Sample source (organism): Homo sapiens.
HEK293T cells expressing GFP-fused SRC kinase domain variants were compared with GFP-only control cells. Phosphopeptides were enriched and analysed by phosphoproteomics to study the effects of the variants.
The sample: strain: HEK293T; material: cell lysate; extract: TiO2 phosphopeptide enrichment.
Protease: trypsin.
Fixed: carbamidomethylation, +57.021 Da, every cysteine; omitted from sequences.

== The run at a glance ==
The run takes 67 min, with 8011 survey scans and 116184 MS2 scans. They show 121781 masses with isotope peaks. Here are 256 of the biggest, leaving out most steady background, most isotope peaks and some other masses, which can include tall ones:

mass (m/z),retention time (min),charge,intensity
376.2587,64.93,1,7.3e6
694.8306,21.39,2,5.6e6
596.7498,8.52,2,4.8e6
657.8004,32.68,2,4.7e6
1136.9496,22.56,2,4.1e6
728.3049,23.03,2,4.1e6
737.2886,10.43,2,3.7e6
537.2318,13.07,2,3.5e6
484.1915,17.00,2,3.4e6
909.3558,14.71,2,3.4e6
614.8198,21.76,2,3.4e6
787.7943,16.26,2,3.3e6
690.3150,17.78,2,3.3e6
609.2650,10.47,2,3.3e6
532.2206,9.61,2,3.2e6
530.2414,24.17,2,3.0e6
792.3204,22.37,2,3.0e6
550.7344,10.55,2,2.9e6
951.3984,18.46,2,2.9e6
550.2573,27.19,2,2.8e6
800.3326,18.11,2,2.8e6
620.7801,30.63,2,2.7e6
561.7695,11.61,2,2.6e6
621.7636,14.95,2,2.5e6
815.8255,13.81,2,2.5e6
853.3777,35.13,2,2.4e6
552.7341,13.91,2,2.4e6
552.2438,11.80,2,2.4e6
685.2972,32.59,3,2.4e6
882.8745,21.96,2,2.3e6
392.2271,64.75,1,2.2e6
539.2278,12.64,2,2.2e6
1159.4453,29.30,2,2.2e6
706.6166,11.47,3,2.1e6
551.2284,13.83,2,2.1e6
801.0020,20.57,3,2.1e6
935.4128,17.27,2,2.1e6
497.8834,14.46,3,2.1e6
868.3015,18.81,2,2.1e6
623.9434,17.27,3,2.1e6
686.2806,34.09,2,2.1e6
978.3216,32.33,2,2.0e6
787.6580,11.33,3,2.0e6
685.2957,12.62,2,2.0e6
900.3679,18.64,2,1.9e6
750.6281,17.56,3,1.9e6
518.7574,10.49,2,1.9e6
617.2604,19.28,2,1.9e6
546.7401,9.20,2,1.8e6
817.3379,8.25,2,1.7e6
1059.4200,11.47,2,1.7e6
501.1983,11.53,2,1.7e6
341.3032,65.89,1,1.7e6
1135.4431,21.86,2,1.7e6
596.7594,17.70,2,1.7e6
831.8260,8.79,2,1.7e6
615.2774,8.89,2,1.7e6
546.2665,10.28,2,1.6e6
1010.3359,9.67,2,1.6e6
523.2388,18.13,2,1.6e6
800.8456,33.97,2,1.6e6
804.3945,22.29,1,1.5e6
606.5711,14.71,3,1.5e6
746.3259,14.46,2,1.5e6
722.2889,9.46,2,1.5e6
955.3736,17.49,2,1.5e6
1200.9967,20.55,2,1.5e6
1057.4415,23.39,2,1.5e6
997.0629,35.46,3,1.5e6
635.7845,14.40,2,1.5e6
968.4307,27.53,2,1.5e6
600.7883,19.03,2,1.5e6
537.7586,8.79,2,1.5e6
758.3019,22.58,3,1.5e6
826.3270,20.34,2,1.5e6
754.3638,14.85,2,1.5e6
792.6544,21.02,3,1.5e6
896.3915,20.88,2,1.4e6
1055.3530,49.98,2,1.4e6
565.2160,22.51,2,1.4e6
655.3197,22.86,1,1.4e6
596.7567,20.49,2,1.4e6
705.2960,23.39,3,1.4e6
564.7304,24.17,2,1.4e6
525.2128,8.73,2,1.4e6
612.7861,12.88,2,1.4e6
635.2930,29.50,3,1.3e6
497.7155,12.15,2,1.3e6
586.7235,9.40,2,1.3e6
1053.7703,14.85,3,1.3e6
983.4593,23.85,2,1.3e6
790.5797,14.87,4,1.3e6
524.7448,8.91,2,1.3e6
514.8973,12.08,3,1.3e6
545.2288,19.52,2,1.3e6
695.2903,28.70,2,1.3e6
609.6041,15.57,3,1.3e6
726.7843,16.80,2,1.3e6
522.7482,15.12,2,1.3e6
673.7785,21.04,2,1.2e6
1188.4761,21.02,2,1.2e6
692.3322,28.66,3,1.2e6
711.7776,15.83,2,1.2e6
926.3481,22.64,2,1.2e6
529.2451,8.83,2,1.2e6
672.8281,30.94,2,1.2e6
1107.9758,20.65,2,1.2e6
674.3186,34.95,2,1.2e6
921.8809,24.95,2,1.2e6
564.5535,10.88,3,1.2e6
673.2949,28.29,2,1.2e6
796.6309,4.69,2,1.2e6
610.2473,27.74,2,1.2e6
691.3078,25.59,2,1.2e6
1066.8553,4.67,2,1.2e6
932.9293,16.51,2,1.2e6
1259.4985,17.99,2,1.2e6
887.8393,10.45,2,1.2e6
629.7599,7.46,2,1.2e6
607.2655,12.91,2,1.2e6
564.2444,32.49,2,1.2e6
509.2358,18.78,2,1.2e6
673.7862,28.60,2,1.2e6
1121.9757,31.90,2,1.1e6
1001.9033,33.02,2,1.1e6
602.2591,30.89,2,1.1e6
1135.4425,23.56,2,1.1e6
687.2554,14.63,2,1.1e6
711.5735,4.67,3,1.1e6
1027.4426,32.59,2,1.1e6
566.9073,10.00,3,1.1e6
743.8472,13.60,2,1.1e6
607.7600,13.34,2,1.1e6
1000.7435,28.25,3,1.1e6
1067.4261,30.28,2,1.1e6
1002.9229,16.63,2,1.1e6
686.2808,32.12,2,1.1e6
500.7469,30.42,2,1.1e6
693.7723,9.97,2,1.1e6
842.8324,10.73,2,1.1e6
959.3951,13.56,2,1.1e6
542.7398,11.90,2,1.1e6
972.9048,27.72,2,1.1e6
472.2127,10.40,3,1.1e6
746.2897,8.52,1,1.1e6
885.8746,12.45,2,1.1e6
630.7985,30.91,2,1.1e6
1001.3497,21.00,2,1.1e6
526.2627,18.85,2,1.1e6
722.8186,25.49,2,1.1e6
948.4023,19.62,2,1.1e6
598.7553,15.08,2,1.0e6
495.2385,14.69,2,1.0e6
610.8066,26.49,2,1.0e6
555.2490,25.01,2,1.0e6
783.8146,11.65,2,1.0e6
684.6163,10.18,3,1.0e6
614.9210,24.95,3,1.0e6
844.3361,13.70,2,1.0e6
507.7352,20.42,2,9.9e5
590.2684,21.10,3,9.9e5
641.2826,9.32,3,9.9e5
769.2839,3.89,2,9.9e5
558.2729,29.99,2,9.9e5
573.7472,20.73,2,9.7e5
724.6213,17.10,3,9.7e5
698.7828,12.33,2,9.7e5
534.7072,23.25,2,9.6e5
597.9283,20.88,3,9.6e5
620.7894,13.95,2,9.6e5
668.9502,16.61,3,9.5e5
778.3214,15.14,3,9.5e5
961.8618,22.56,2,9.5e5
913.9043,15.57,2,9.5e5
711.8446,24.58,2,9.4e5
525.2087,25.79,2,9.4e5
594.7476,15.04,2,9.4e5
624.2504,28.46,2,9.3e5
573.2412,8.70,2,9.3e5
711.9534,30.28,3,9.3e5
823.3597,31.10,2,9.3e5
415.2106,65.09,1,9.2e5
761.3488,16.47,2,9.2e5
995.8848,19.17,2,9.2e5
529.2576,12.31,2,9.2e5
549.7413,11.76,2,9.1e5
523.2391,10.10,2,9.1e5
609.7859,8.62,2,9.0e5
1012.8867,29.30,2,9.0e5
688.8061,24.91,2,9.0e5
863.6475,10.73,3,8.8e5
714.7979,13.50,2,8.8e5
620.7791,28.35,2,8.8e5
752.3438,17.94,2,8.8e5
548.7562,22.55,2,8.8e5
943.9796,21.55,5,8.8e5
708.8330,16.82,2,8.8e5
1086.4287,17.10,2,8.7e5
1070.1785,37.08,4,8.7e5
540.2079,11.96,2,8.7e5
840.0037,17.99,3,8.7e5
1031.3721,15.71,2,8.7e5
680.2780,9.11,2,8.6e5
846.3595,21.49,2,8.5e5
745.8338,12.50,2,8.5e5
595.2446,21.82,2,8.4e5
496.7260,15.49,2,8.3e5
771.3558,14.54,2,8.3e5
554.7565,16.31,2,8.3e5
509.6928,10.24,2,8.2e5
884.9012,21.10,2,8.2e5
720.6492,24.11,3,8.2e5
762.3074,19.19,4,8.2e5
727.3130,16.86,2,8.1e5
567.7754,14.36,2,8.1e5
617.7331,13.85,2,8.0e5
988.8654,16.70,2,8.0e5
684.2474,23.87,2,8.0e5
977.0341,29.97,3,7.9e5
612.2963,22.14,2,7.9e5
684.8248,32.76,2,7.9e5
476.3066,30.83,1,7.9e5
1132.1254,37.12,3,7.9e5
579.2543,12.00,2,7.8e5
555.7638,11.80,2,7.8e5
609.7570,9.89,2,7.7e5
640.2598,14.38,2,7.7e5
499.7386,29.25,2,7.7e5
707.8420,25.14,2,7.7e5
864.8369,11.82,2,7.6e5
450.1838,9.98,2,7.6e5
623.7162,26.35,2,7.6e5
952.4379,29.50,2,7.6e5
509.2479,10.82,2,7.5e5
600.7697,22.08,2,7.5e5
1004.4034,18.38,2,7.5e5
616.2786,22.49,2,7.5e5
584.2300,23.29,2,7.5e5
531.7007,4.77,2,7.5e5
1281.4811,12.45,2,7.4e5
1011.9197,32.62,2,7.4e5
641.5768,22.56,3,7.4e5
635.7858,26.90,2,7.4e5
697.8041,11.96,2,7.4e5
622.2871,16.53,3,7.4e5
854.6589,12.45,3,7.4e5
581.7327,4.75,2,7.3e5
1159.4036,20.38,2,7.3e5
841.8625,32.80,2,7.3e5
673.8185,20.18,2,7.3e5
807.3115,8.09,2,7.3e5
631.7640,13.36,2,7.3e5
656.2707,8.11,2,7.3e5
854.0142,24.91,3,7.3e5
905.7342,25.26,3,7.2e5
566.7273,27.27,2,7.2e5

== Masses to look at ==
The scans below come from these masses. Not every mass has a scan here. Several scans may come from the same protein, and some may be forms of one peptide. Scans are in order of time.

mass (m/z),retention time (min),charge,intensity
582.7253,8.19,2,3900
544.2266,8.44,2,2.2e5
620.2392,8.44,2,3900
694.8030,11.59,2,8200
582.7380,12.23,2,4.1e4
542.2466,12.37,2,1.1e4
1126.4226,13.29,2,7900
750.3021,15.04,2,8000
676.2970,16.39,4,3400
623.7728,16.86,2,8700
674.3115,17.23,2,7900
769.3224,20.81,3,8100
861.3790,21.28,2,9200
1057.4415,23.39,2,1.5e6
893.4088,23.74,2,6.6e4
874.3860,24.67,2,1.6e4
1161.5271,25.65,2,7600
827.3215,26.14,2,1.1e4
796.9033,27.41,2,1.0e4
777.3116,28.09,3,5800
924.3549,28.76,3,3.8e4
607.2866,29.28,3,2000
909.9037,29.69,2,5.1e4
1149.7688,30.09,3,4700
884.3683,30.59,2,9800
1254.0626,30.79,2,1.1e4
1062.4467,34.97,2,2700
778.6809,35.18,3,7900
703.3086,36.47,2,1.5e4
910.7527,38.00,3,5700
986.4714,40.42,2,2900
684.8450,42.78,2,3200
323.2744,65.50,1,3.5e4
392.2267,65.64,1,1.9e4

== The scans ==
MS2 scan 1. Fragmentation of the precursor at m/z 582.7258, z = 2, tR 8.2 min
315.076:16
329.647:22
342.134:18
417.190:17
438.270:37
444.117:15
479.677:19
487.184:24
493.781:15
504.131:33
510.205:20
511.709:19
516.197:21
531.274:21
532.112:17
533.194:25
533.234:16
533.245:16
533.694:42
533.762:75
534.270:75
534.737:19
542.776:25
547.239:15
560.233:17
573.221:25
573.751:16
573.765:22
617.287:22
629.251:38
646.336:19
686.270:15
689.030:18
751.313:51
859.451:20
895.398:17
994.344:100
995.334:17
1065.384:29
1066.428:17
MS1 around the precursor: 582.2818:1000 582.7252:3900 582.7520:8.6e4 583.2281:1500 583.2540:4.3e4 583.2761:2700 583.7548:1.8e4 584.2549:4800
Top hit: VAY(ph)EGSDSEK
Confidence: 90%
Other contenders: -
From: Endonuclease III-like protein 1 (NTHL1, P78549)
Peak annotations:
y7	751.313
y8	994.344
y9	1065.384
y9²⁺	533.194
y5-H2O	547.239
AY(ph)E internal	444.117

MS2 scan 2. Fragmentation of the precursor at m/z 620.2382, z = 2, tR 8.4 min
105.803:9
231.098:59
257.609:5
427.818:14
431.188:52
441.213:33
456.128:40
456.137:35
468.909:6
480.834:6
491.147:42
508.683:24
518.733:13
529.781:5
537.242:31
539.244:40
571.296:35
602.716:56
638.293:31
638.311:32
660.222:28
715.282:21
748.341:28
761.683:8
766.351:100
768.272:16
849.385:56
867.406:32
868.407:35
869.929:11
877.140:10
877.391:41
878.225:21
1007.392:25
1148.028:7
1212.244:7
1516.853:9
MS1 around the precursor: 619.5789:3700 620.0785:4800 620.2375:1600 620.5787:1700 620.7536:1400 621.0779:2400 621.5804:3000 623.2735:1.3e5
Top hit: YET(ph)QTTCTR
Confidence: 40%
Other contenders: Y(ph)ETQTTCTR - 35%
The fragments leave the site open.
From: Mdm2-binding protein (MTBP, Q96DY7), if the peptide is right
Peak annotations under the best match:
y4	537.242
y5	638.293
y6	766.351
y6-H2O	748.341
y7-H3PO4	849.385

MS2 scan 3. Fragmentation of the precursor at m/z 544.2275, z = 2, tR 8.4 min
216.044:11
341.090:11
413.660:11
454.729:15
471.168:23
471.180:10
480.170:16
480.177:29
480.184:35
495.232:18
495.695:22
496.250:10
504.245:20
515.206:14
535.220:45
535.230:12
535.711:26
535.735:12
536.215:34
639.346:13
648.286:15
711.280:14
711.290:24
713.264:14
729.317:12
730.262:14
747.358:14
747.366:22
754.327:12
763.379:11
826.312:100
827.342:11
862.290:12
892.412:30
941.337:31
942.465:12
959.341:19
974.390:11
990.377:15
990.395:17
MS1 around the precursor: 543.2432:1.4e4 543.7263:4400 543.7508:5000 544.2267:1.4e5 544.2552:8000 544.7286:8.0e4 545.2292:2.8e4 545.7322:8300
Top hit: PY(ph)VRDDDK
Confidence: 99%
Other contenders: -
From: Protein PRRC2C (PRRC2C, Q9Y520)
Peak annotations:
y5	648.286
y6	747.366
y7	990.395
y7²⁺	495.695
b2	341.090
b5	711.290
b6	826.312
b6²⁺	413.660
b7	941.337
b7²⁺	471.168
parent-H3PO4²⁺	495.232
parent-H2O²⁺	535.220
parent-NH3²⁺	535.711
imm. Y(ph)	216.044
parent-NH3²⁺+i	536.215

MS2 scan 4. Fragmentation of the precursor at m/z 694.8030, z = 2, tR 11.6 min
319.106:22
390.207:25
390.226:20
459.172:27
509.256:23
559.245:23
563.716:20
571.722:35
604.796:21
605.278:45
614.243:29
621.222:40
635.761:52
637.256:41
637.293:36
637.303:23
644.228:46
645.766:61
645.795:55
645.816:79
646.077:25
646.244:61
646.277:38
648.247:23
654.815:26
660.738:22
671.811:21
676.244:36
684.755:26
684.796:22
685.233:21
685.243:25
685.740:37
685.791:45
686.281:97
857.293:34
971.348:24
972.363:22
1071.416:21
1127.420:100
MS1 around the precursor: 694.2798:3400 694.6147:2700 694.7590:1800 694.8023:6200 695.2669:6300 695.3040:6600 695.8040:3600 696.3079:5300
Top hit: RALQGDY(ph)DQSR
Confidence: 60%
Other contenders: -
From: Mitotic spindle assembly checkpoint protein MAD1 (MAD1L1, Q9Y6D9), if the peptide is right
Peak annotations:
y3	390.207
parent-H3PO4²⁺	645.816
parent-H2O²⁺	685.791
parent-NH3²⁺	686.281

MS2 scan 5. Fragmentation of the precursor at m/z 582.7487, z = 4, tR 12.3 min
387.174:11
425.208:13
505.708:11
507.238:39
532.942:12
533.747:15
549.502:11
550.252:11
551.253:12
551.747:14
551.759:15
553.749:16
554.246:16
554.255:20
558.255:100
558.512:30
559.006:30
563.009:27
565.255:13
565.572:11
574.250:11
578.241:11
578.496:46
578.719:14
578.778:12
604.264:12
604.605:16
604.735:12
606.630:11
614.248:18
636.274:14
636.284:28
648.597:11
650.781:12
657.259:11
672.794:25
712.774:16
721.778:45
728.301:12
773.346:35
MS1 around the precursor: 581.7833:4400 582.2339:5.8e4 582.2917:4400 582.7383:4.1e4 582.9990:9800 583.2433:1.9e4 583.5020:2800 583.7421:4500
Top hit: RQRGS(ph)ETDTDSEIHESASDK
Confidence: 50%
Other contenders: RQRGSET(ph)DTDSEIHESASDK - 20%; RQRGSETDT(ph)DSEIHESASDK - 15%
The fragments leave the site open.
From: Protein PRRC2C (PRRC2C, Q9Y520)
Peak annotations under the best match:
y5	507.238
y6	636.284
y7	773.346
y7²⁺	387.174
y10²⁺	551.759
b8²⁺	505.708
b11²⁺	657.259
b12²⁺	721.778
y12-H2O²⁺	650.781
b10-H2O²⁺	604.735
b12-H3PO4²⁺	672.794
b12-H2O²⁺	712.774
parent-H3PO4⁴⁺	558.255
parent-H2O⁴⁺	578.241
parent-NH3⁴⁺	578.496

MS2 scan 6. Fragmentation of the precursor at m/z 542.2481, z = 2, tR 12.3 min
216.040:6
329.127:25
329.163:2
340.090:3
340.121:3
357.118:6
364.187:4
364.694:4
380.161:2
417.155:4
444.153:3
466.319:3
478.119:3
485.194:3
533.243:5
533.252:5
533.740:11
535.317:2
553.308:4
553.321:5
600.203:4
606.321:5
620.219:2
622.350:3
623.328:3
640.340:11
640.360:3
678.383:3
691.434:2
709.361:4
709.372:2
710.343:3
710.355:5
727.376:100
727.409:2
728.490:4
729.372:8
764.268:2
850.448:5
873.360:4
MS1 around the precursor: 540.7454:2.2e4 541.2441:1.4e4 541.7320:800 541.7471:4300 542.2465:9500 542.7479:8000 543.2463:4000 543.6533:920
Top hit: Y(ph)ISSSYKR
Confidence: 90%
Other contenders: -
From: ATP-dependent RNA helicase DDX54 (DDX54, Q8TDD1)
Peak annotations:
y4	553.308
y5	640.340
y6	727.376
y6²⁺	364.187
b2	357.118
b3	444.153
y6-H2O	709.361
y6-NH3	710.343
b5-H2O	600.203
a1	216.040
a2	329.127
parent-H2O²⁺	533.243
parent-NH3²⁺	533.740

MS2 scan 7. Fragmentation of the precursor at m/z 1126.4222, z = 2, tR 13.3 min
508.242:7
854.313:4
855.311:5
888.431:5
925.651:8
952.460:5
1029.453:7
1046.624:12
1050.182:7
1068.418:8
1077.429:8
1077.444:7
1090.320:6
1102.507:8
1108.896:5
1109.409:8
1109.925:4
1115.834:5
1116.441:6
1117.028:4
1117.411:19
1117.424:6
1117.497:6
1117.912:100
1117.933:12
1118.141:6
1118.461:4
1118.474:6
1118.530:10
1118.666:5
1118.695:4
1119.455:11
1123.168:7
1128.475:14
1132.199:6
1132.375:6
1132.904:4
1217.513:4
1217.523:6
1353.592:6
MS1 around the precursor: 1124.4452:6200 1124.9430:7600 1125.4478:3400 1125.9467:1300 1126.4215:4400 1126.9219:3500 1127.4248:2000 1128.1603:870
Top hit: QRGS(ph)ETDT(ph)DSEIHESASDK
Confidence: 25%
Other contenders: QRGS(ph)ET(ph)DTDSEIHESASDK - 10%; QRGSET(ph)DT(ph)DSEIHESASDK - 10%
The fragments leave the site open.
From: Protein PRRC2C (PRRC2C, Q9Y520), if the peptide is right
Peak annotations under the best match:
y9²⁺	508.242
y10	1102.507
y11	1217.523
b7	854.313
parent-H3PO4²⁺	1077.429
parent-H2O²⁺	1117.424
parent-NH3²⁺	1117.912
parent-H2O²⁺+i	1117.933

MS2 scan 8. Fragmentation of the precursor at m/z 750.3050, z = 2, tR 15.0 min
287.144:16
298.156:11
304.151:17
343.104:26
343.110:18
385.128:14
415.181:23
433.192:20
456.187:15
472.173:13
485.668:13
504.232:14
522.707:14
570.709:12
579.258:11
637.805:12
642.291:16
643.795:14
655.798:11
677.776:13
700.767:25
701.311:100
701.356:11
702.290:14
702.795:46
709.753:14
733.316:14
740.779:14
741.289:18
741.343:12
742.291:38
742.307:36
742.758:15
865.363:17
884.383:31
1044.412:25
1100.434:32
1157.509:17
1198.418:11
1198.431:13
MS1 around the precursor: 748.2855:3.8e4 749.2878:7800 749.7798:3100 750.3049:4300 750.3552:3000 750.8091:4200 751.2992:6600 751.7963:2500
Top hit: VY(ph)LCNQDENHK
Confidence: 99%
Other contenders: -
From: Desmocollin-2 (DSC2, Q02487)
Peak annotations:
y7	884.383
y8	1044.412
y8²⁺	522.707
y9²⁺	579.258
y10²⁺	700.767
b2	343.104
b3	456.187
b9-H2O	1198.418
parent-H3PO4²⁺	701.311
parent-H2O²⁺	741.289

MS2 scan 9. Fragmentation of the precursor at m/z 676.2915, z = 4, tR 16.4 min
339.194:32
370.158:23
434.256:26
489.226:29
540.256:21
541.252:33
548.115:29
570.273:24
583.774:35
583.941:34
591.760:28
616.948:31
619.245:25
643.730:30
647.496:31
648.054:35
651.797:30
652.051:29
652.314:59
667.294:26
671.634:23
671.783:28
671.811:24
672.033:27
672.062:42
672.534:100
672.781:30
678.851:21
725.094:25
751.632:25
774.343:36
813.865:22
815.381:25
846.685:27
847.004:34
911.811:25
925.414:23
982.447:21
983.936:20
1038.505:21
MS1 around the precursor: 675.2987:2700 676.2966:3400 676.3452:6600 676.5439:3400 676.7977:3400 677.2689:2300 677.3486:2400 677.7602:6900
Top hit: QRGSETDTDS(ph)EIHESASDKDSLSK
Confidence: 35%
Other contenders: QRGSETDT(ph)DSEIHESASDKDSLSK - 20%; QRGS(ph)ETDTDSEIHESASDKDSLSK - 20%
The fragments leave the site open.
From: Protein PRRC2C (PRRC2C, Q9Y520), if the peptide is right
Peak annotations under the best match:
y4	434.256
y6²⁺	339.194
y11²⁺	583.774
y12²⁺	652.314
b7	774.343
b11²⁺	643.730
b5-H2O	540.256
parent-H3PO4⁴⁺	651.797
parent-H2O⁴⁺	671.783
parent-NH3⁴⁺	672.033
parent-H3PO4⁴⁺+i	652.051

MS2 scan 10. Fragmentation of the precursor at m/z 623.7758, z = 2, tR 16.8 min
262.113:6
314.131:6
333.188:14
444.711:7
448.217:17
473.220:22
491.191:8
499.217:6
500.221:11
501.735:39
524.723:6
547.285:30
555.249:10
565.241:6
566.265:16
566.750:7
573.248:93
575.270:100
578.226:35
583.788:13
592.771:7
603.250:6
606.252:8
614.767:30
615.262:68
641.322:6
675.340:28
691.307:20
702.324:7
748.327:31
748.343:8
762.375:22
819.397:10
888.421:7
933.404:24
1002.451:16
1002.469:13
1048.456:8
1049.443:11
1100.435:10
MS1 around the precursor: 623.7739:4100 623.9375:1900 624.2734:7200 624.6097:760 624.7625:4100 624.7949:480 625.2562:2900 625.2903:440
Top hit: TPDGQGLSTY(ph)K
Confidence: 99%
Other contenders: -
From: Isoform 2 of Proteasome adapter and scaffold protein ECM29 (ECPAS, Q5VYK3-2) (or a close relative)
Peak annotations:
y3	491.191
y4	578.226
y5	691.307
y6	748.327
y8	933.404
y9²⁺	524.723
y10²⁺	573.248
b3	314.131
b5	499.217
b10	1100.435
parent-H2O²⁺	614.767
parent-NH3²⁺	615.262

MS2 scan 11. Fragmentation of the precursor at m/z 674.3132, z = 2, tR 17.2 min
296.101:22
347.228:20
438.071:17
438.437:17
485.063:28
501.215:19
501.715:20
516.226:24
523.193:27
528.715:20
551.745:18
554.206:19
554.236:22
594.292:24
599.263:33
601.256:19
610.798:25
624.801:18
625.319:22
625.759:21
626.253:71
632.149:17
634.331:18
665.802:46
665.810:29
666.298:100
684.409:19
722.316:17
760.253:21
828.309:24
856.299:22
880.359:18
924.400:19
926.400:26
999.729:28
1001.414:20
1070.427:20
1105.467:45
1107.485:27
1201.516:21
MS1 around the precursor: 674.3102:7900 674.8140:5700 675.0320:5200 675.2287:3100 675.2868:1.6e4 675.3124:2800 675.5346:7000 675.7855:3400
Top hit: KNY(ph)CNIQVTK
Confidence: 90%
Other contenders: -
From: Coatomer subunit delta (ARCN1, P48444)
Peak annotations:
y3	347.228
y8	1105.467
b5	760.253
b9	1201.516
b9²⁺	601.256
y6-H2O	684.409
b6-NH3	856.299
parent-H3PO4²⁺	625.319
parent-NH3²⁺	665.802
NY(ph)CN internal	632.149

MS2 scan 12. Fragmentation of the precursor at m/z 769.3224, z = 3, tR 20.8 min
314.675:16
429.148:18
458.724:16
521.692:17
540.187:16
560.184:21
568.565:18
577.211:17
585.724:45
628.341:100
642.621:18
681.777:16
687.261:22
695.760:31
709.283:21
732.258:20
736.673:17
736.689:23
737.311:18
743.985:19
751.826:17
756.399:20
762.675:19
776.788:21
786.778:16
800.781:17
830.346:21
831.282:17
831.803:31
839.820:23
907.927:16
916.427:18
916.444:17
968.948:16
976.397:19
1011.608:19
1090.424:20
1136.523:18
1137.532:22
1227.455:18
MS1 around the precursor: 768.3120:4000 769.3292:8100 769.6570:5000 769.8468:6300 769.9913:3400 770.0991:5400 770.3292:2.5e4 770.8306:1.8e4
Top hit: YQHY(ph)GQQGQGYCQPDAAVR
Confidence: 70%
Other contenders: Y(ph)QHYGQQGQGYCQPDAAVR - 20%
The fragments leave the site open.
From: Retinoic acid-induced protein 1 (RAI1, Q7Z5J4)
Peak annotations under the best match:
y6	628.341
y6²⁺	314.675
y7	756.399
y8	916.427
y8²⁺	458.724
y10	1136.523
b6²⁺	429.148
b8²⁺	521.692
b9²⁺	585.724
b10	1227.455
b11²⁺	695.760
b13²⁺	839.820
b9-NH3²⁺	577.211
b11-NH3²⁺	687.261
b13-NH3²⁺	831.282
parent-H3PO4³⁺	736.673
y10+i	1137.532

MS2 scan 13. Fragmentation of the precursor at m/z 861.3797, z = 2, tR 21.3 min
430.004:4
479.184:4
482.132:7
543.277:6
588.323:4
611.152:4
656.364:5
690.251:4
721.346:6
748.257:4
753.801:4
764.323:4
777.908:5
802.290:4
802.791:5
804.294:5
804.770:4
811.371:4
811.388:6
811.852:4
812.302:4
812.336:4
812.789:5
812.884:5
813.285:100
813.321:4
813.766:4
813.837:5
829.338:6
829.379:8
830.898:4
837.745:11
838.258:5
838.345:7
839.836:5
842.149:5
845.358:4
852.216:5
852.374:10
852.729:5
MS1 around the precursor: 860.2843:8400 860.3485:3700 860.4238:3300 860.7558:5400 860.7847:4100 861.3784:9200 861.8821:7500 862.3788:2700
Top hit: VKGEEIY(ph)SM(ox)DEGIR
Confidence: 30%
Other contenders: VKGEEIYS(ph)M(ox)DEGIR - 25%
The fragments leave the site open.
From: Importin-9 (IPO9, Q96P70), if the peptide is right
Peak annotations under the best match:
y13²⁺	811.852
b5	543.277
b6	656.364
parent-CH4SO²⁺	829.379
parent-H2O²⁺	852.374

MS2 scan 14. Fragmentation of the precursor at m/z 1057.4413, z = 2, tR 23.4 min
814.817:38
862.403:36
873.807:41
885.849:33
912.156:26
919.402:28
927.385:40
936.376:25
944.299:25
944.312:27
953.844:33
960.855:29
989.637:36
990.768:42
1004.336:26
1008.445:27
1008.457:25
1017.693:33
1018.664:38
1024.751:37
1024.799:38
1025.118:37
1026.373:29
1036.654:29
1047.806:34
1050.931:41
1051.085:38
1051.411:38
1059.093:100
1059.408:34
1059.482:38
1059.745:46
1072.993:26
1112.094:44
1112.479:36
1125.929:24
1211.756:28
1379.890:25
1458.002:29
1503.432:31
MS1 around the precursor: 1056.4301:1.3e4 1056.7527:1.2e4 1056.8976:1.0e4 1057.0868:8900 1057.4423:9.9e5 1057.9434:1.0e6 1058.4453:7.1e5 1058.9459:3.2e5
Top hit: GDSRGPPNHHM(ox)GPMS(ph)ERR
Confidence: 35%
Other contenders: GDSRGPPNHHMGPM(ox)S(ph)ERR - 15%; GDS(ph)RGPPNHHM(ox)GPMSERR - 10%
The fragments leave the site open.
From: pre-mRNA 3' end processing protein WDR33 (WDR33, Q9C0J8), if the peptide is right
Peak annotations under the best match:
y8	1059.408
y15-NH3²⁺	919.402
parent-H3PO4²⁺	1008.457

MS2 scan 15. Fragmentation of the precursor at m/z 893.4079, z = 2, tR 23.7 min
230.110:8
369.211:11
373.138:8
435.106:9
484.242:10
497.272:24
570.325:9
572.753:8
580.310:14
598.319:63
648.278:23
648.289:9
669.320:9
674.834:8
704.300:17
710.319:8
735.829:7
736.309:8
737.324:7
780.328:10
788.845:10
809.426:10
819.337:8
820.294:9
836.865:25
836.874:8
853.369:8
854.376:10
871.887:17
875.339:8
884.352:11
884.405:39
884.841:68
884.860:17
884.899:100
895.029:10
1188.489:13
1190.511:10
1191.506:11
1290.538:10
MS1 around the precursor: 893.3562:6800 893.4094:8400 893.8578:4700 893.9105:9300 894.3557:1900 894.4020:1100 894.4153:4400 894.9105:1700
Top hit: LPSAQTPNGTDY(ph)VASGK
Confidence: 80%
Other contenders: LPSAQTPNGTDYVAS(ph)GK - 10%
The fragments leave the site open.
From: Protein PRRC2C (PRRC2C, Q9Y520)
Peak annotations under the best match:
y6	704.300
y7	819.337
y11	1188.489
y16²⁺	836.865
b4	369.211
b5	497.272
b6	598.319
b8	809.426
y14-NH3²⁺	736.309
b6-H2O	580.310
a6	570.325
parent-H2O²⁺	884.405
parent-NH3²⁺	884.899

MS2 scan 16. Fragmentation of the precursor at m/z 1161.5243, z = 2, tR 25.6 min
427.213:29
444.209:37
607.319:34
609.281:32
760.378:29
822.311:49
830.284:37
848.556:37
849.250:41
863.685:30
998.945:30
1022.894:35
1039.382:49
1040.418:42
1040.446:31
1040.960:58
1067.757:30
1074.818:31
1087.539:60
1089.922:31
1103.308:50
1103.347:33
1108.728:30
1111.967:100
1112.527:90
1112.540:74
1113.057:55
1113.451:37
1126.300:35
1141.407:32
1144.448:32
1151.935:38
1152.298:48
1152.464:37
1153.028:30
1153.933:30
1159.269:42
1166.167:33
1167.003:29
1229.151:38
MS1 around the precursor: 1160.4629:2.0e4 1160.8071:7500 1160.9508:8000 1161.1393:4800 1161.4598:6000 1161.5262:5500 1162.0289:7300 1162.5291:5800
Top hit: LEPSTS(ph)TDQPVTPEPTSQATR
Confidence: 25%
Other contenders: LEPSTST(ph)DQPVTPEPTSQATR - 15%; LEPS(ph)TSTDQPVTPEPTSQATR - 10%; LEPST(ph)STDQPVTPEPTSQATR - 10%
The fragments leave the site open.
From: Mediator of DNA damage checkpoint protein 1 (MDC1, Q14676), if the peptide is right
Peak annotations under the best match:
y10	1087.539
y19²⁺	1040.446
b4	427.213
b9	1039.382
parent-H3PO4²⁺	1112.540
parent-NH3²⁺	1153.028

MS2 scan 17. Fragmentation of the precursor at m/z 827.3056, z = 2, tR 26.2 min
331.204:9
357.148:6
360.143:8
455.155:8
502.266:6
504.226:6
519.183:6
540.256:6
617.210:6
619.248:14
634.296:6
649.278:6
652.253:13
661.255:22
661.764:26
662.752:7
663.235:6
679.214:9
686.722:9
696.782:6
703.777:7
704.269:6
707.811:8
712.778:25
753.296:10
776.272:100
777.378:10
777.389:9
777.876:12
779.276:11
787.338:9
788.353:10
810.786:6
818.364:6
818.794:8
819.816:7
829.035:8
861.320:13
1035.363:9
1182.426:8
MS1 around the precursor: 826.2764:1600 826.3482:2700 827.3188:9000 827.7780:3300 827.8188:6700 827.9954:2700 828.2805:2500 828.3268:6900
Top hit: DNQNFCVPCY(ph)EK
Confidence: 99%
Other contenders: -
From: Four and a half LIM domains protein 2 (FHL2, Q14192)
Peak annotations:
y3	519.183
y4	679.214
y5	776.272
y7	1035.363
y8	1182.426
y10²⁺	712.778
b5	619.248
b6	779.276
y10-H2O²⁺	703.777
y10-NH3²⁺	704.269
b4-NH3	455.155
b7-NH3	861.320
parent-NH3²⁺	818.794
NQN internal	357.148
FCVP internal	504.226

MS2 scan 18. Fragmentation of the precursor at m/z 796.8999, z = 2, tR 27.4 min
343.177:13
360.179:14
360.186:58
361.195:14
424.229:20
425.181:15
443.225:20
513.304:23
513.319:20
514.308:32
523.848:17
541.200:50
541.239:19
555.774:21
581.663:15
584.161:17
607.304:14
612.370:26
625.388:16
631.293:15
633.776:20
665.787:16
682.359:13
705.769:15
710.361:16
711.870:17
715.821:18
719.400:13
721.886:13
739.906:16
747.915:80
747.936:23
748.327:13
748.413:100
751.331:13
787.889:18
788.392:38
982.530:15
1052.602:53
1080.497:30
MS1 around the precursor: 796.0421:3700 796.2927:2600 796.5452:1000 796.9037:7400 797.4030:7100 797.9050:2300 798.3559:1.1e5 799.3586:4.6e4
Top hit: SSGKT(ph)PETLVPTAPK
Confidence: 75%
Other contenders: S(ph)SGKTPETLVPTAPK - 15%
The fragments leave the site open.
From: Mediator of DNA damage checkpoint protein 1 (MDC1, Q14676)
Peak annotations under the best match:
y5	513.304
y6	612.370
y10	1052.602
b4	360.186
b5	541.200
b10	1080.497
b5-H3PO4	443.225
b10-H3PO4	982.530
b12-NH3²⁺	631.293
parent-H3PO4²⁺	747.915
parent-H2O²⁺	787.889
parent-NH3²⁺	788.392
parent-H3PO4²⁺+i	748.413

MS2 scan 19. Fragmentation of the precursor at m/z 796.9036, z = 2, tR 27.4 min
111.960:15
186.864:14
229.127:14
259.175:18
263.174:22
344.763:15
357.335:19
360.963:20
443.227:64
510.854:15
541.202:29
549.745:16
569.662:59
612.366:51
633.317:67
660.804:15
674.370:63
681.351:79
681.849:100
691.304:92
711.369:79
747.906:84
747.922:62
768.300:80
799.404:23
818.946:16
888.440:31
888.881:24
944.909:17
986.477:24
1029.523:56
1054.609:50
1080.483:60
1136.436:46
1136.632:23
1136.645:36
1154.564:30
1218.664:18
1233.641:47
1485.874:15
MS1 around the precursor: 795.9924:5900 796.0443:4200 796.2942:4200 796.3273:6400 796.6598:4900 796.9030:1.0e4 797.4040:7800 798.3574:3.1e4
Top hit: SSGKT(ph)PETLVPTAPK
Confidence: 55%
Other contenders: S(ph)SGKTPETLVPTAPK - 25%; SS(ph)GKTPETLVPTAPK - 5%
The fragments leave the site open.
From: Mediator of DNA damage checkpoint protein 1 (MDC1, Q14676)
Peak annotations under the best match:
y6	612.366
y12²⁺	681.351
b5	541.202
b10	1080.483
b5-H3PO4	443.227
parent-H3PO4²⁺	747.906
y12²⁺+i	681.849

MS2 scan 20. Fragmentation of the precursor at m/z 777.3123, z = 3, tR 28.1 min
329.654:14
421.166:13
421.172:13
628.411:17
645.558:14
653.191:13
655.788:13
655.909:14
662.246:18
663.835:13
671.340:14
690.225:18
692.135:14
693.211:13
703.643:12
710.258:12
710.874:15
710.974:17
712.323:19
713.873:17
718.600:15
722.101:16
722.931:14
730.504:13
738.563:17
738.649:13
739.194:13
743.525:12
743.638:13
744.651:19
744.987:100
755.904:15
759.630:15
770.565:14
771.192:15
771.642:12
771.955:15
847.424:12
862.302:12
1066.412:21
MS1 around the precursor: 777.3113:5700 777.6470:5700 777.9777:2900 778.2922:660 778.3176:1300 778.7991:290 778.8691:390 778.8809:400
Top hit: TPEQYYQTFS(ph)PSSSHS(ph)PAR
Confidence: 15%
Other contenders: TPEQY(ph)YQTFSPSSSHS(ph)PAR - 10%; TPEQYY(ph)QTFSPSSSHS(ph)PAR - 5%
The fragments leave the site open.
From: Retinoic acid-induced protein 1 (RAI1, Q7Z5J4), if the peptide is right
Peak annotations under the best match:
y17²⁺	1066.412
parent-H3PO4³⁺	744.651
parent-NH3³⁺	771.642

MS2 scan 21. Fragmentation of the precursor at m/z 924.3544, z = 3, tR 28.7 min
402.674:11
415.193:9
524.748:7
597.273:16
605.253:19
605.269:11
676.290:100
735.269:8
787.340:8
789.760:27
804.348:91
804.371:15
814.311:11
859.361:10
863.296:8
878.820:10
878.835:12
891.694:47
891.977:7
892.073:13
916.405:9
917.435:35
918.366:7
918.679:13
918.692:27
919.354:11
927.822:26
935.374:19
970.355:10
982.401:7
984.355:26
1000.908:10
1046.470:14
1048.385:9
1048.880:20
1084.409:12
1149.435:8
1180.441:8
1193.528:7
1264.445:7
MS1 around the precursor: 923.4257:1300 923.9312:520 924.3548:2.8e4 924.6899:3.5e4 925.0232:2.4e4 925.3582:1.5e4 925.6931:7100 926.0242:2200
Top hit: GAASQARGS(ph)DS(ph)EDGEFEIQAEDDAR
Confidence: 50%
Other contenders: GAAS(ph)QARGS(ph)DSEDGEFEIQAEDDAR - 20%; GAAS(ph)QARGSDS(ph)EDGEFEIQAEDDAR - 20%
The fragments leave the site open.
From: ATP-dependent RNA helicase DDX54 (DDX54, Q8TDD1)
Peak annotations under the best match:
y5	605.253
y6	676.290
y7	804.348
y7²⁺	402.674
y8	917.435
y9	1046.470
y10	1193.528
y10²⁺	597.273
b5	415.193
b15²⁺	789.760
b16²⁺	863.296
b17²⁺	927.822
b18²⁺	984.355
b19²⁺	1048.385
b16-H3PO4²⁺	814.311
b17-H3PO4²⁺	878.820
b18-H3PO4²⁺	935.374
parent-H3PO4³⁺	891.694
parent-H2O³⁺	918.366
parent-NH3³⁺	918.679
b19²⁺+i	1048.880

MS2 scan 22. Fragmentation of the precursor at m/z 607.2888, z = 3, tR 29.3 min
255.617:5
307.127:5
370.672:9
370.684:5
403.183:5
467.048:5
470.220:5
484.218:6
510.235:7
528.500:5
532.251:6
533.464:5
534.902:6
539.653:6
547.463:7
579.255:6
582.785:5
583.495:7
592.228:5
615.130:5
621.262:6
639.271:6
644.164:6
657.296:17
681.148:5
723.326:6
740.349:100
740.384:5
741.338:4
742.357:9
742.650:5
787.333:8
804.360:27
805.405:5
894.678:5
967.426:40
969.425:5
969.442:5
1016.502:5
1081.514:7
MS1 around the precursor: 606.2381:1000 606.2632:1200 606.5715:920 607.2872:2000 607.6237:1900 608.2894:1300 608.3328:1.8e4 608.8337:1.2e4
Top hit: QRDQEFYIPY(ph)RPK
Confidence: 90%
Other contenders: -
From: ATP-dependent RNA helicase DDX54 (DDX54, Q8TDD1)
Peak annotations:
y5	740.349
y5²⁺	370.684
y7	1016.502
b5	657.296
b6	804.360
b7	967.426
b7²⁺	484.218
y5-NH3	723.326
b4-H2O	510.235
b6-NH3	787.333
b8-NH3²⁺	532.251

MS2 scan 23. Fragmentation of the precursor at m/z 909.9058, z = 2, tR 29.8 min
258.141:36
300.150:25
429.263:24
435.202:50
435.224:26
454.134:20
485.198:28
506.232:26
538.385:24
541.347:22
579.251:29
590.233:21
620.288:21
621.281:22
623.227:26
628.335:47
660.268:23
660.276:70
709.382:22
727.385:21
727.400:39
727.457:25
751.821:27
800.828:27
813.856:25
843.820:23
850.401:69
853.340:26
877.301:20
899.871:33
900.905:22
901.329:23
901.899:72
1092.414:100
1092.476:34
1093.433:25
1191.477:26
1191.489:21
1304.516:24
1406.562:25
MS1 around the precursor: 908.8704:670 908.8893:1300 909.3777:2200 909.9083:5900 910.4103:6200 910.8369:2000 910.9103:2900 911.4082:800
Top hit: IADISQVY(ph)TQNAEMR
Confidence: 85%
Other contenders: IADISQVYT(ph)QNAEMR - 10%
The fragments leave the site open.
From: Proteasome subunit alpha type-6 (PSMA6, P60900)
Peak annotations under the best match:
y3	435.202
y4	506.232
y5	620.288
y8	1092.414
y9	1191.489
y10²⁺	660.276
y11	1406.562
b3	300.150
b6	628.335
b7	727.400
y12-NH3²⁺	751.821
b7-H2O	709.382
parent-H2O²⁺	900.905

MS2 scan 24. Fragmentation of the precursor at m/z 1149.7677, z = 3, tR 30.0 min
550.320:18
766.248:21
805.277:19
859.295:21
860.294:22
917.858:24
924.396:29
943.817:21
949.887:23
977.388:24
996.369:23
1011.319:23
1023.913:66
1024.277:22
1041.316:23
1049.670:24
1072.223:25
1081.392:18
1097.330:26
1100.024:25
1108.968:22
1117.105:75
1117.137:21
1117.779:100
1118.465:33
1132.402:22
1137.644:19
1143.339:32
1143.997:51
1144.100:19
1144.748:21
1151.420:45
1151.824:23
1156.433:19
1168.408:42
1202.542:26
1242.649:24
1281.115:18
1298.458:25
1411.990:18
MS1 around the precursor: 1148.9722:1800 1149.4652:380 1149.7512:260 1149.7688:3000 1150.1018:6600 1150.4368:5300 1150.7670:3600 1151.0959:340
Top hit: TPDLSNQNSSDQANEEWETASES(ph)S(ph)DFNER
Confidence: 40%
Other contenders: TPDLSNQNSSDQANEEWETAS(ph)ESS(ph)DFNER - 10%; TPDLSNQNSSDQANEEWETAS(ph)ES(ph)SDFNER - 5%
The fragments leave the site open.
From: Protein PRRC2C (PRRC2C, Q9Y520), if the peptide is right
Peak annotations under the best match:
y8	1143.339
y12²⁺	766.248
y13²⁺	859.295
y9-H3PO4	1132.402
y16-H3PO4²⁺	996.369
parent-H3PO4³⁺	1117.105
parent-NH3³⁺	1144.100

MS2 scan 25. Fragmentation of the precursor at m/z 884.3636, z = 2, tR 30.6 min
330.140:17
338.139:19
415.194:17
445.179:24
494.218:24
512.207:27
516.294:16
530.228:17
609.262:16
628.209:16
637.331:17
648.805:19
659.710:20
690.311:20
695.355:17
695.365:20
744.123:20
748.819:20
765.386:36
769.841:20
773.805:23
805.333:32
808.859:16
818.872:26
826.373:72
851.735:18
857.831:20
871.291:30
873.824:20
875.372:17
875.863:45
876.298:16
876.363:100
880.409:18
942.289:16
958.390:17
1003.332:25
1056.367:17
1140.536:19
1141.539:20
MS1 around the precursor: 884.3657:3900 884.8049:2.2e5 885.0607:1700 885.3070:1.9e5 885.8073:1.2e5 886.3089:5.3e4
Top hit: GTNTSS(ph)PYDAGADYLR
Confidence: 65%
Other contenders: GTNTS(ph)SPYDAGADYLR - 20%
The fragments leave the site open.
From: Zinc finger protein 280C (ZNF280C, Q8ND82)
Peak annotations under the best match:
y5	637.331
y7	765.386
y8	880.409
y10	1140.536
y14²⁺	805.333
b6	628.209
b9	1003.332
y12-H3PO4²⁺	648.805
b6-H3PO4	530.228
b8-NH3	871.291
b10-H2O	1056.367
parent-H2O²⁺	875.372
parent-NH3²⁺	875.863
y10+i	1141.539

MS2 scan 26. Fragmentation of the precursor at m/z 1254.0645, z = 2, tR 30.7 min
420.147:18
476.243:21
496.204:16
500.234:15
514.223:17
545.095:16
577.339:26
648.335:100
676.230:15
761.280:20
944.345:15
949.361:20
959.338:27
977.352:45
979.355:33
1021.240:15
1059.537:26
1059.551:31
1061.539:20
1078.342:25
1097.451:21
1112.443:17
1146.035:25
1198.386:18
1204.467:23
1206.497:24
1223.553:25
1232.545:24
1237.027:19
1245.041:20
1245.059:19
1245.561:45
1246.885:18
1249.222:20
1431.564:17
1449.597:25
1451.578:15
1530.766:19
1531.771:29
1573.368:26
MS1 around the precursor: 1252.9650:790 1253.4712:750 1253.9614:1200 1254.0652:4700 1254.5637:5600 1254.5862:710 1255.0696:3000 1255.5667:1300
Top hit: ESVTDY(ph)TTPSSSLPNTVATNNTK
Confidence: 50%
Other contenders: -
From: Protein PRRC2C (PRRC2C, Q9Y520), if the peptide is right
Peak annotations:
y4	476.243
y6	648.335
y10	1059.537
y15	1530.766
y21²⁺	1146.035
b8	977.352
b5-H2O	514.223
b8-H2O	959.338
parent-H2O²⁺	1245.059
parent-NH3²⁺	1245.561
y15+i	1531.771

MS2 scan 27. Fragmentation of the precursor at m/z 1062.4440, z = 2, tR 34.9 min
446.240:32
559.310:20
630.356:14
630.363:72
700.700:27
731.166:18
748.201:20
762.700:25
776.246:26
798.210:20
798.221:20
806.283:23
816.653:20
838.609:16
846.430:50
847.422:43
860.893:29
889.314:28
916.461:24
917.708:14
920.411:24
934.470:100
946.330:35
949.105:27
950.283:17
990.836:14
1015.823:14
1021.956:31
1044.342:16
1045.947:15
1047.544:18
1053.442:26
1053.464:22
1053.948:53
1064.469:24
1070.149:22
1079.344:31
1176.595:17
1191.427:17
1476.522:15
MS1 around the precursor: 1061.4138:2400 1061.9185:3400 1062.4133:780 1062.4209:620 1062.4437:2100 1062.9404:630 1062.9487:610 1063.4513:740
Top hit: M(ox)VSDEY(ph)EQLSSEALEAAR
Confidence: 85%
Other contenders: -
From: Large ribosomal subunit protein uL16 (RPL10, P27635) (or a close relative)
Peak annotations:
y6	630.356
y8	846.430
b7	950.283
b9	1191.427
b12-H2O	1476.522
parent-H2O²⁺	1053.442
parent-H2O²⁺+i	1053.948

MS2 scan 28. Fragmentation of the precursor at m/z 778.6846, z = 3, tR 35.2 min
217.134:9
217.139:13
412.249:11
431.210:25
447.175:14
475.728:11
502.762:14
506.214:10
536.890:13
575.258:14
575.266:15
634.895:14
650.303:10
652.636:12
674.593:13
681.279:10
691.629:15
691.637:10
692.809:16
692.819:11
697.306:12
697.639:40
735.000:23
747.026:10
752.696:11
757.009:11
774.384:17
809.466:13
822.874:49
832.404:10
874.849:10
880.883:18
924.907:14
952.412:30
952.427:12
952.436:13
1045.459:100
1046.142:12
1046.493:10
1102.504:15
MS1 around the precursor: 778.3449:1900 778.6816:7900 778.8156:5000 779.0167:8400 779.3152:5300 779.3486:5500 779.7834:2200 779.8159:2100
Top hit: MLWGSDPYPHAEPQQATT(ph)PK
Confidence: 65%
Other contenders: MLWGSDPYPHAEPQQAT(ph)TPK - 20%
The fragments leave the site open.
From: Protein PRRC2C (PRRC2C, Q9Y520)
Peak annotations under the best match:
y8²⁺	475.728
y12²⁺	692.819
y14²⁺	822.874
y17²⁺	952.412
y18²⁺	1045.459
y18³⁺	697.306
y19³⁺	735.000
b3	431.210
b5	575.266
b12²⁺	692.809
a2	217.139

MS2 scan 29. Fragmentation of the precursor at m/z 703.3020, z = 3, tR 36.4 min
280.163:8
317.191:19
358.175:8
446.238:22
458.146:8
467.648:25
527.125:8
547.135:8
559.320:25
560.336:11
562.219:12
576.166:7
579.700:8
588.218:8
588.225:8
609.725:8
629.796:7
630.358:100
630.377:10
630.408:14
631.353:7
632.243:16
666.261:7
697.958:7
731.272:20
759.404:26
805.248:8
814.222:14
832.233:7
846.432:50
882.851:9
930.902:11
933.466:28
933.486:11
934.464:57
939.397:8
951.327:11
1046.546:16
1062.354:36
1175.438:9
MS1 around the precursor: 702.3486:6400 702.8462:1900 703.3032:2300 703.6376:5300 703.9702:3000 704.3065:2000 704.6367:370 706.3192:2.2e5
Compared with scan 27, this peptide measures about 15.99 Da lighter. The peaks in common include scan 27's y6 and y8. Moved by the same mass: that scan's b9 to 1175.438.
Top hit: MVSDEY(ph)EQLSSEALEAAR
Confidence: 99%
Other contenders: -
From: Large ribosomal subunit protein uL16 (RPL10, P27635) (or a close relative)
Peak annotations:
y3	317.191
y4	446.238
y5	559.320
y5²⁺	280.163
y6	630.358
y7	759.404
y8	846.432
y9	933.466
y10	1046.546
y16²⁺	939.397
b5	562.219
b6	805.248
b8	1062.354
b9	1175.438

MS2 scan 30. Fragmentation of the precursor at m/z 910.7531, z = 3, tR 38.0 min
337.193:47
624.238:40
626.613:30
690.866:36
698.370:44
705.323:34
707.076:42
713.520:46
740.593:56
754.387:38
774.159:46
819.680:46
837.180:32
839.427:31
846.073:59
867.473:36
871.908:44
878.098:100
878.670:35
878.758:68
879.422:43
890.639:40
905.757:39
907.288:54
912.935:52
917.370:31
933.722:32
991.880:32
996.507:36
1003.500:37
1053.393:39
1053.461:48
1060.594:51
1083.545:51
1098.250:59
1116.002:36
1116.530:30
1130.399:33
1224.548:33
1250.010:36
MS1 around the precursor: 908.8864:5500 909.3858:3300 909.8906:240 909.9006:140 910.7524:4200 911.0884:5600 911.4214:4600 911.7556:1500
Top hit: T(ph)RQDGSQEAPEAPLSSELEPFHPK
Confidence: 50%
Other contenders: TRQDGS(ph)QEAPEAPLSSELEPFHPK - 40%
The fragments leave the site open.
From: Mediator of DNA damage checkpoint protein 1 (MDC1, Q14676)
Peak annotations under the best match:
y6	754.387
y7	867.473
y8	996.507
y9	1083.545
y12²⁺	690.866
y15²⁺	839.427
y18²⁺	1003.500
b9	1053.393
b19²⁺	1053.461
parent-H3PO4³⁺	878.098

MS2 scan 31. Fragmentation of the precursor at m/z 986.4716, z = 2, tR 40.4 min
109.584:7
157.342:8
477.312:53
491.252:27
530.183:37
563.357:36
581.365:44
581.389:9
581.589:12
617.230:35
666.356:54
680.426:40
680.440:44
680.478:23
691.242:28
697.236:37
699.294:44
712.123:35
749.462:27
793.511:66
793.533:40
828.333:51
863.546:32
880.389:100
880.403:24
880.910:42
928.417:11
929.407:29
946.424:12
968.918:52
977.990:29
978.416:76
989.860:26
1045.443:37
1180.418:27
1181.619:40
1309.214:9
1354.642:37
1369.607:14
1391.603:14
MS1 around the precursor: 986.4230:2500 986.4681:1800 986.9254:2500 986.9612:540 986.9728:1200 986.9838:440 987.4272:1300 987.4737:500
Top hit: VLPASLVISDDY(ph)QTENK
Confidence: 70%
Other contenders: VLPASLVIS(ph)DDYQTENK - 20%
The fragments leave the site open.
From: TELO2-interacting protein 2 (TTI2, Q6NXR4)
Peak annotations under the best match:
y4	491.252
y15²⁺	880.389
b6	581.365
b7	680.440
b8	793.511
y16-NH3²⁺	928.417
b6-H2O	563.357

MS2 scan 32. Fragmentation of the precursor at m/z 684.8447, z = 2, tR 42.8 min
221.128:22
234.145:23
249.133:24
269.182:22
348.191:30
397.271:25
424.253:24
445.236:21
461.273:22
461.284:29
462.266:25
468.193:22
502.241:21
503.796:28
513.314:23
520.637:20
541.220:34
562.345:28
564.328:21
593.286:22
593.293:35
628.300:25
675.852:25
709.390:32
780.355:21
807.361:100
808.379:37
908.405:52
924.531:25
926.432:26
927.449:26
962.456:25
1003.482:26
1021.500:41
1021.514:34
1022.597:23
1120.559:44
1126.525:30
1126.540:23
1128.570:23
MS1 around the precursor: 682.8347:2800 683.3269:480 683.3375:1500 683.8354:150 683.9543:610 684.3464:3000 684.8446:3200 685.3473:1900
Top hit: TFVLTPELS(ph)PGK
Confidence: 90%
Other contenders: -
From: Mdm2-binding protein (MTBP, Q96DY7)
Peak annotations:
y7	807.361
y8	908.405
y9	1021.500
y10	1120.559
b3	348.191
b4	461.273
y7-H3PO4	709.390
y9-H2O	1003.482
y9-H3PO4²⁺	462.266
y9-H2O²⁺	502.241
a2	221.128

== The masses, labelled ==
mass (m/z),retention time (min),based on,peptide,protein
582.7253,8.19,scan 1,VAY(ph)EGSDSEK,NTHL1
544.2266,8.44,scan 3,PY(ph)VRDDDK,PRRC2C
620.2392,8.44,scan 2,YET(ph)QTTCTR (only a guess),"MTBP, if the peptide is right"
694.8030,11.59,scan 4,RALQGDY(ph)DQSR (uncertain),"MAD1L1, if the peptide is right"
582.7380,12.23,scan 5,RQRGS(ph)ETDTDSEIHESASDK (site uncertain),PRRC2C
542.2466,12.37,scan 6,Y(ph)ISSSYKR,DDX54
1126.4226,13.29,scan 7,QRGS(ph)ETDT(ph)DSEIHESASDK (only a guess),"PRRC2C, if the peptide is right"
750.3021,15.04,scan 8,VY(ph)LCNQDENHK,DSC2
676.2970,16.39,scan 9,QRGSETDTDS(ph)EIHESASDKDSLSK (only a guess),"PRRC2C, if the peptide is right"
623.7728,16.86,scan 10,TPDGQGLSTY(ph)K,ECPAS (or a close relative)
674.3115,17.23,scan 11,KNY(ph)CNIQVTK,ARCN1
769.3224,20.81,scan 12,YQHY(ph)GQQGQGYCQPDAAVR (site uncertain),RAI1
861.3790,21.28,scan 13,VKGEEIY(ph)SM(ox)DEGIR (only a guess),"IPO9, if the peptide is right"
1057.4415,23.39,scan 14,GDSRGPPNHHM(ox)GPMS(ph)ERR (only a guess),"WDR33, if the peptide is right"
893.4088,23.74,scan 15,LPSAQTPNGTDY(ph)VASGK (site uncertain),PRRC2C
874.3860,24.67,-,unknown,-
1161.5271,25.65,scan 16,LEPSTS(ph)TDQPVTPEPTSQATR (only a guess),"MDC1, if the peptide is right"
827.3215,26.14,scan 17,DNQNFCVPCY(ph)EK,FHL2
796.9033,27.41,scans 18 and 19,SSGKT(ph)PETLVPTAPK (site uncertain),MDC1
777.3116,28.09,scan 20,TPEQYYQTFS(ph)PSSSHS(ph)PAR (only a guess),"RAI1, if the peptide is right"
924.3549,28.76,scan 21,GAASQARGS(ph)DS(ph)EDGEFEIQAEDDAR (site uncertain),DDX54
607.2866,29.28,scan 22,QRDQEFYIPY(ph)RPK,DDX54
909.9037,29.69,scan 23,IADISQVY(ph)TQNAEMR (site uncertain),PSMA6
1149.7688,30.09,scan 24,TPDLSNQNSSDQANEEWETASES(ph)S(ph)DFNER (only a guess),"PRRC2C, if the peptide is right"
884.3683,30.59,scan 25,GTNTSS(ph)PYDAGADYLR (site uncertain),ZNF280C
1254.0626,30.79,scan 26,ESVTDY(ph)TTPSSSLPNTVATNNTK (uncertain),"PRRC2C, if the peptide is right"
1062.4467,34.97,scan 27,M(ox)VSDEY(ph)EQLSSEALEAAR,RPL10 (or a close relative)
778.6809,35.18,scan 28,MLWGSDPYPHAEPQQATT(ph)PK (site uncertain),PRRC2C
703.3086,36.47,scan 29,MVSDEY(ph)EQLSSEALEAAR,RPL10 (or a close relative)
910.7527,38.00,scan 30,T(ph)RQDGSQEAPEAPLSSELEPFHPK (site uncertain),MDC1
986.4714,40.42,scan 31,VLPASLVISDDY(ph)QTENK (site uncertain),TTI2
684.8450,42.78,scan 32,TFVLTPELS(ph)PGK,MTBP
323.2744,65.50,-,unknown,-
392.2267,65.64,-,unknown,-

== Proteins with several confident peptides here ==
- Scans 3, 5, 15 and 28: 4 peptides of Protein PRRC2C (PRRC2C, Q9Y520). These scans cover residues 805-824, 1259-1278, 1321-1328 and 1960-1976 of its 2896 residues. Scans 7, 9, 24 and 26 may belong here too.
- Scans 6, 21 and 22: 3 peptides of ATP-dependent RNA helicase DDX54 (DDX54, Q8TDD1). These scans cover residues 31-55, 675-687 and 758-765 of its 881 residues.
- Scans 18, 19 and 30: 2 peptides of Mediator of DNA damage checkpoint protein 1 (MDC1, Q14676). These scans cover residues 1081-1104 and 1399-1413 of its 2089 residues. Scan 16 may belong here too.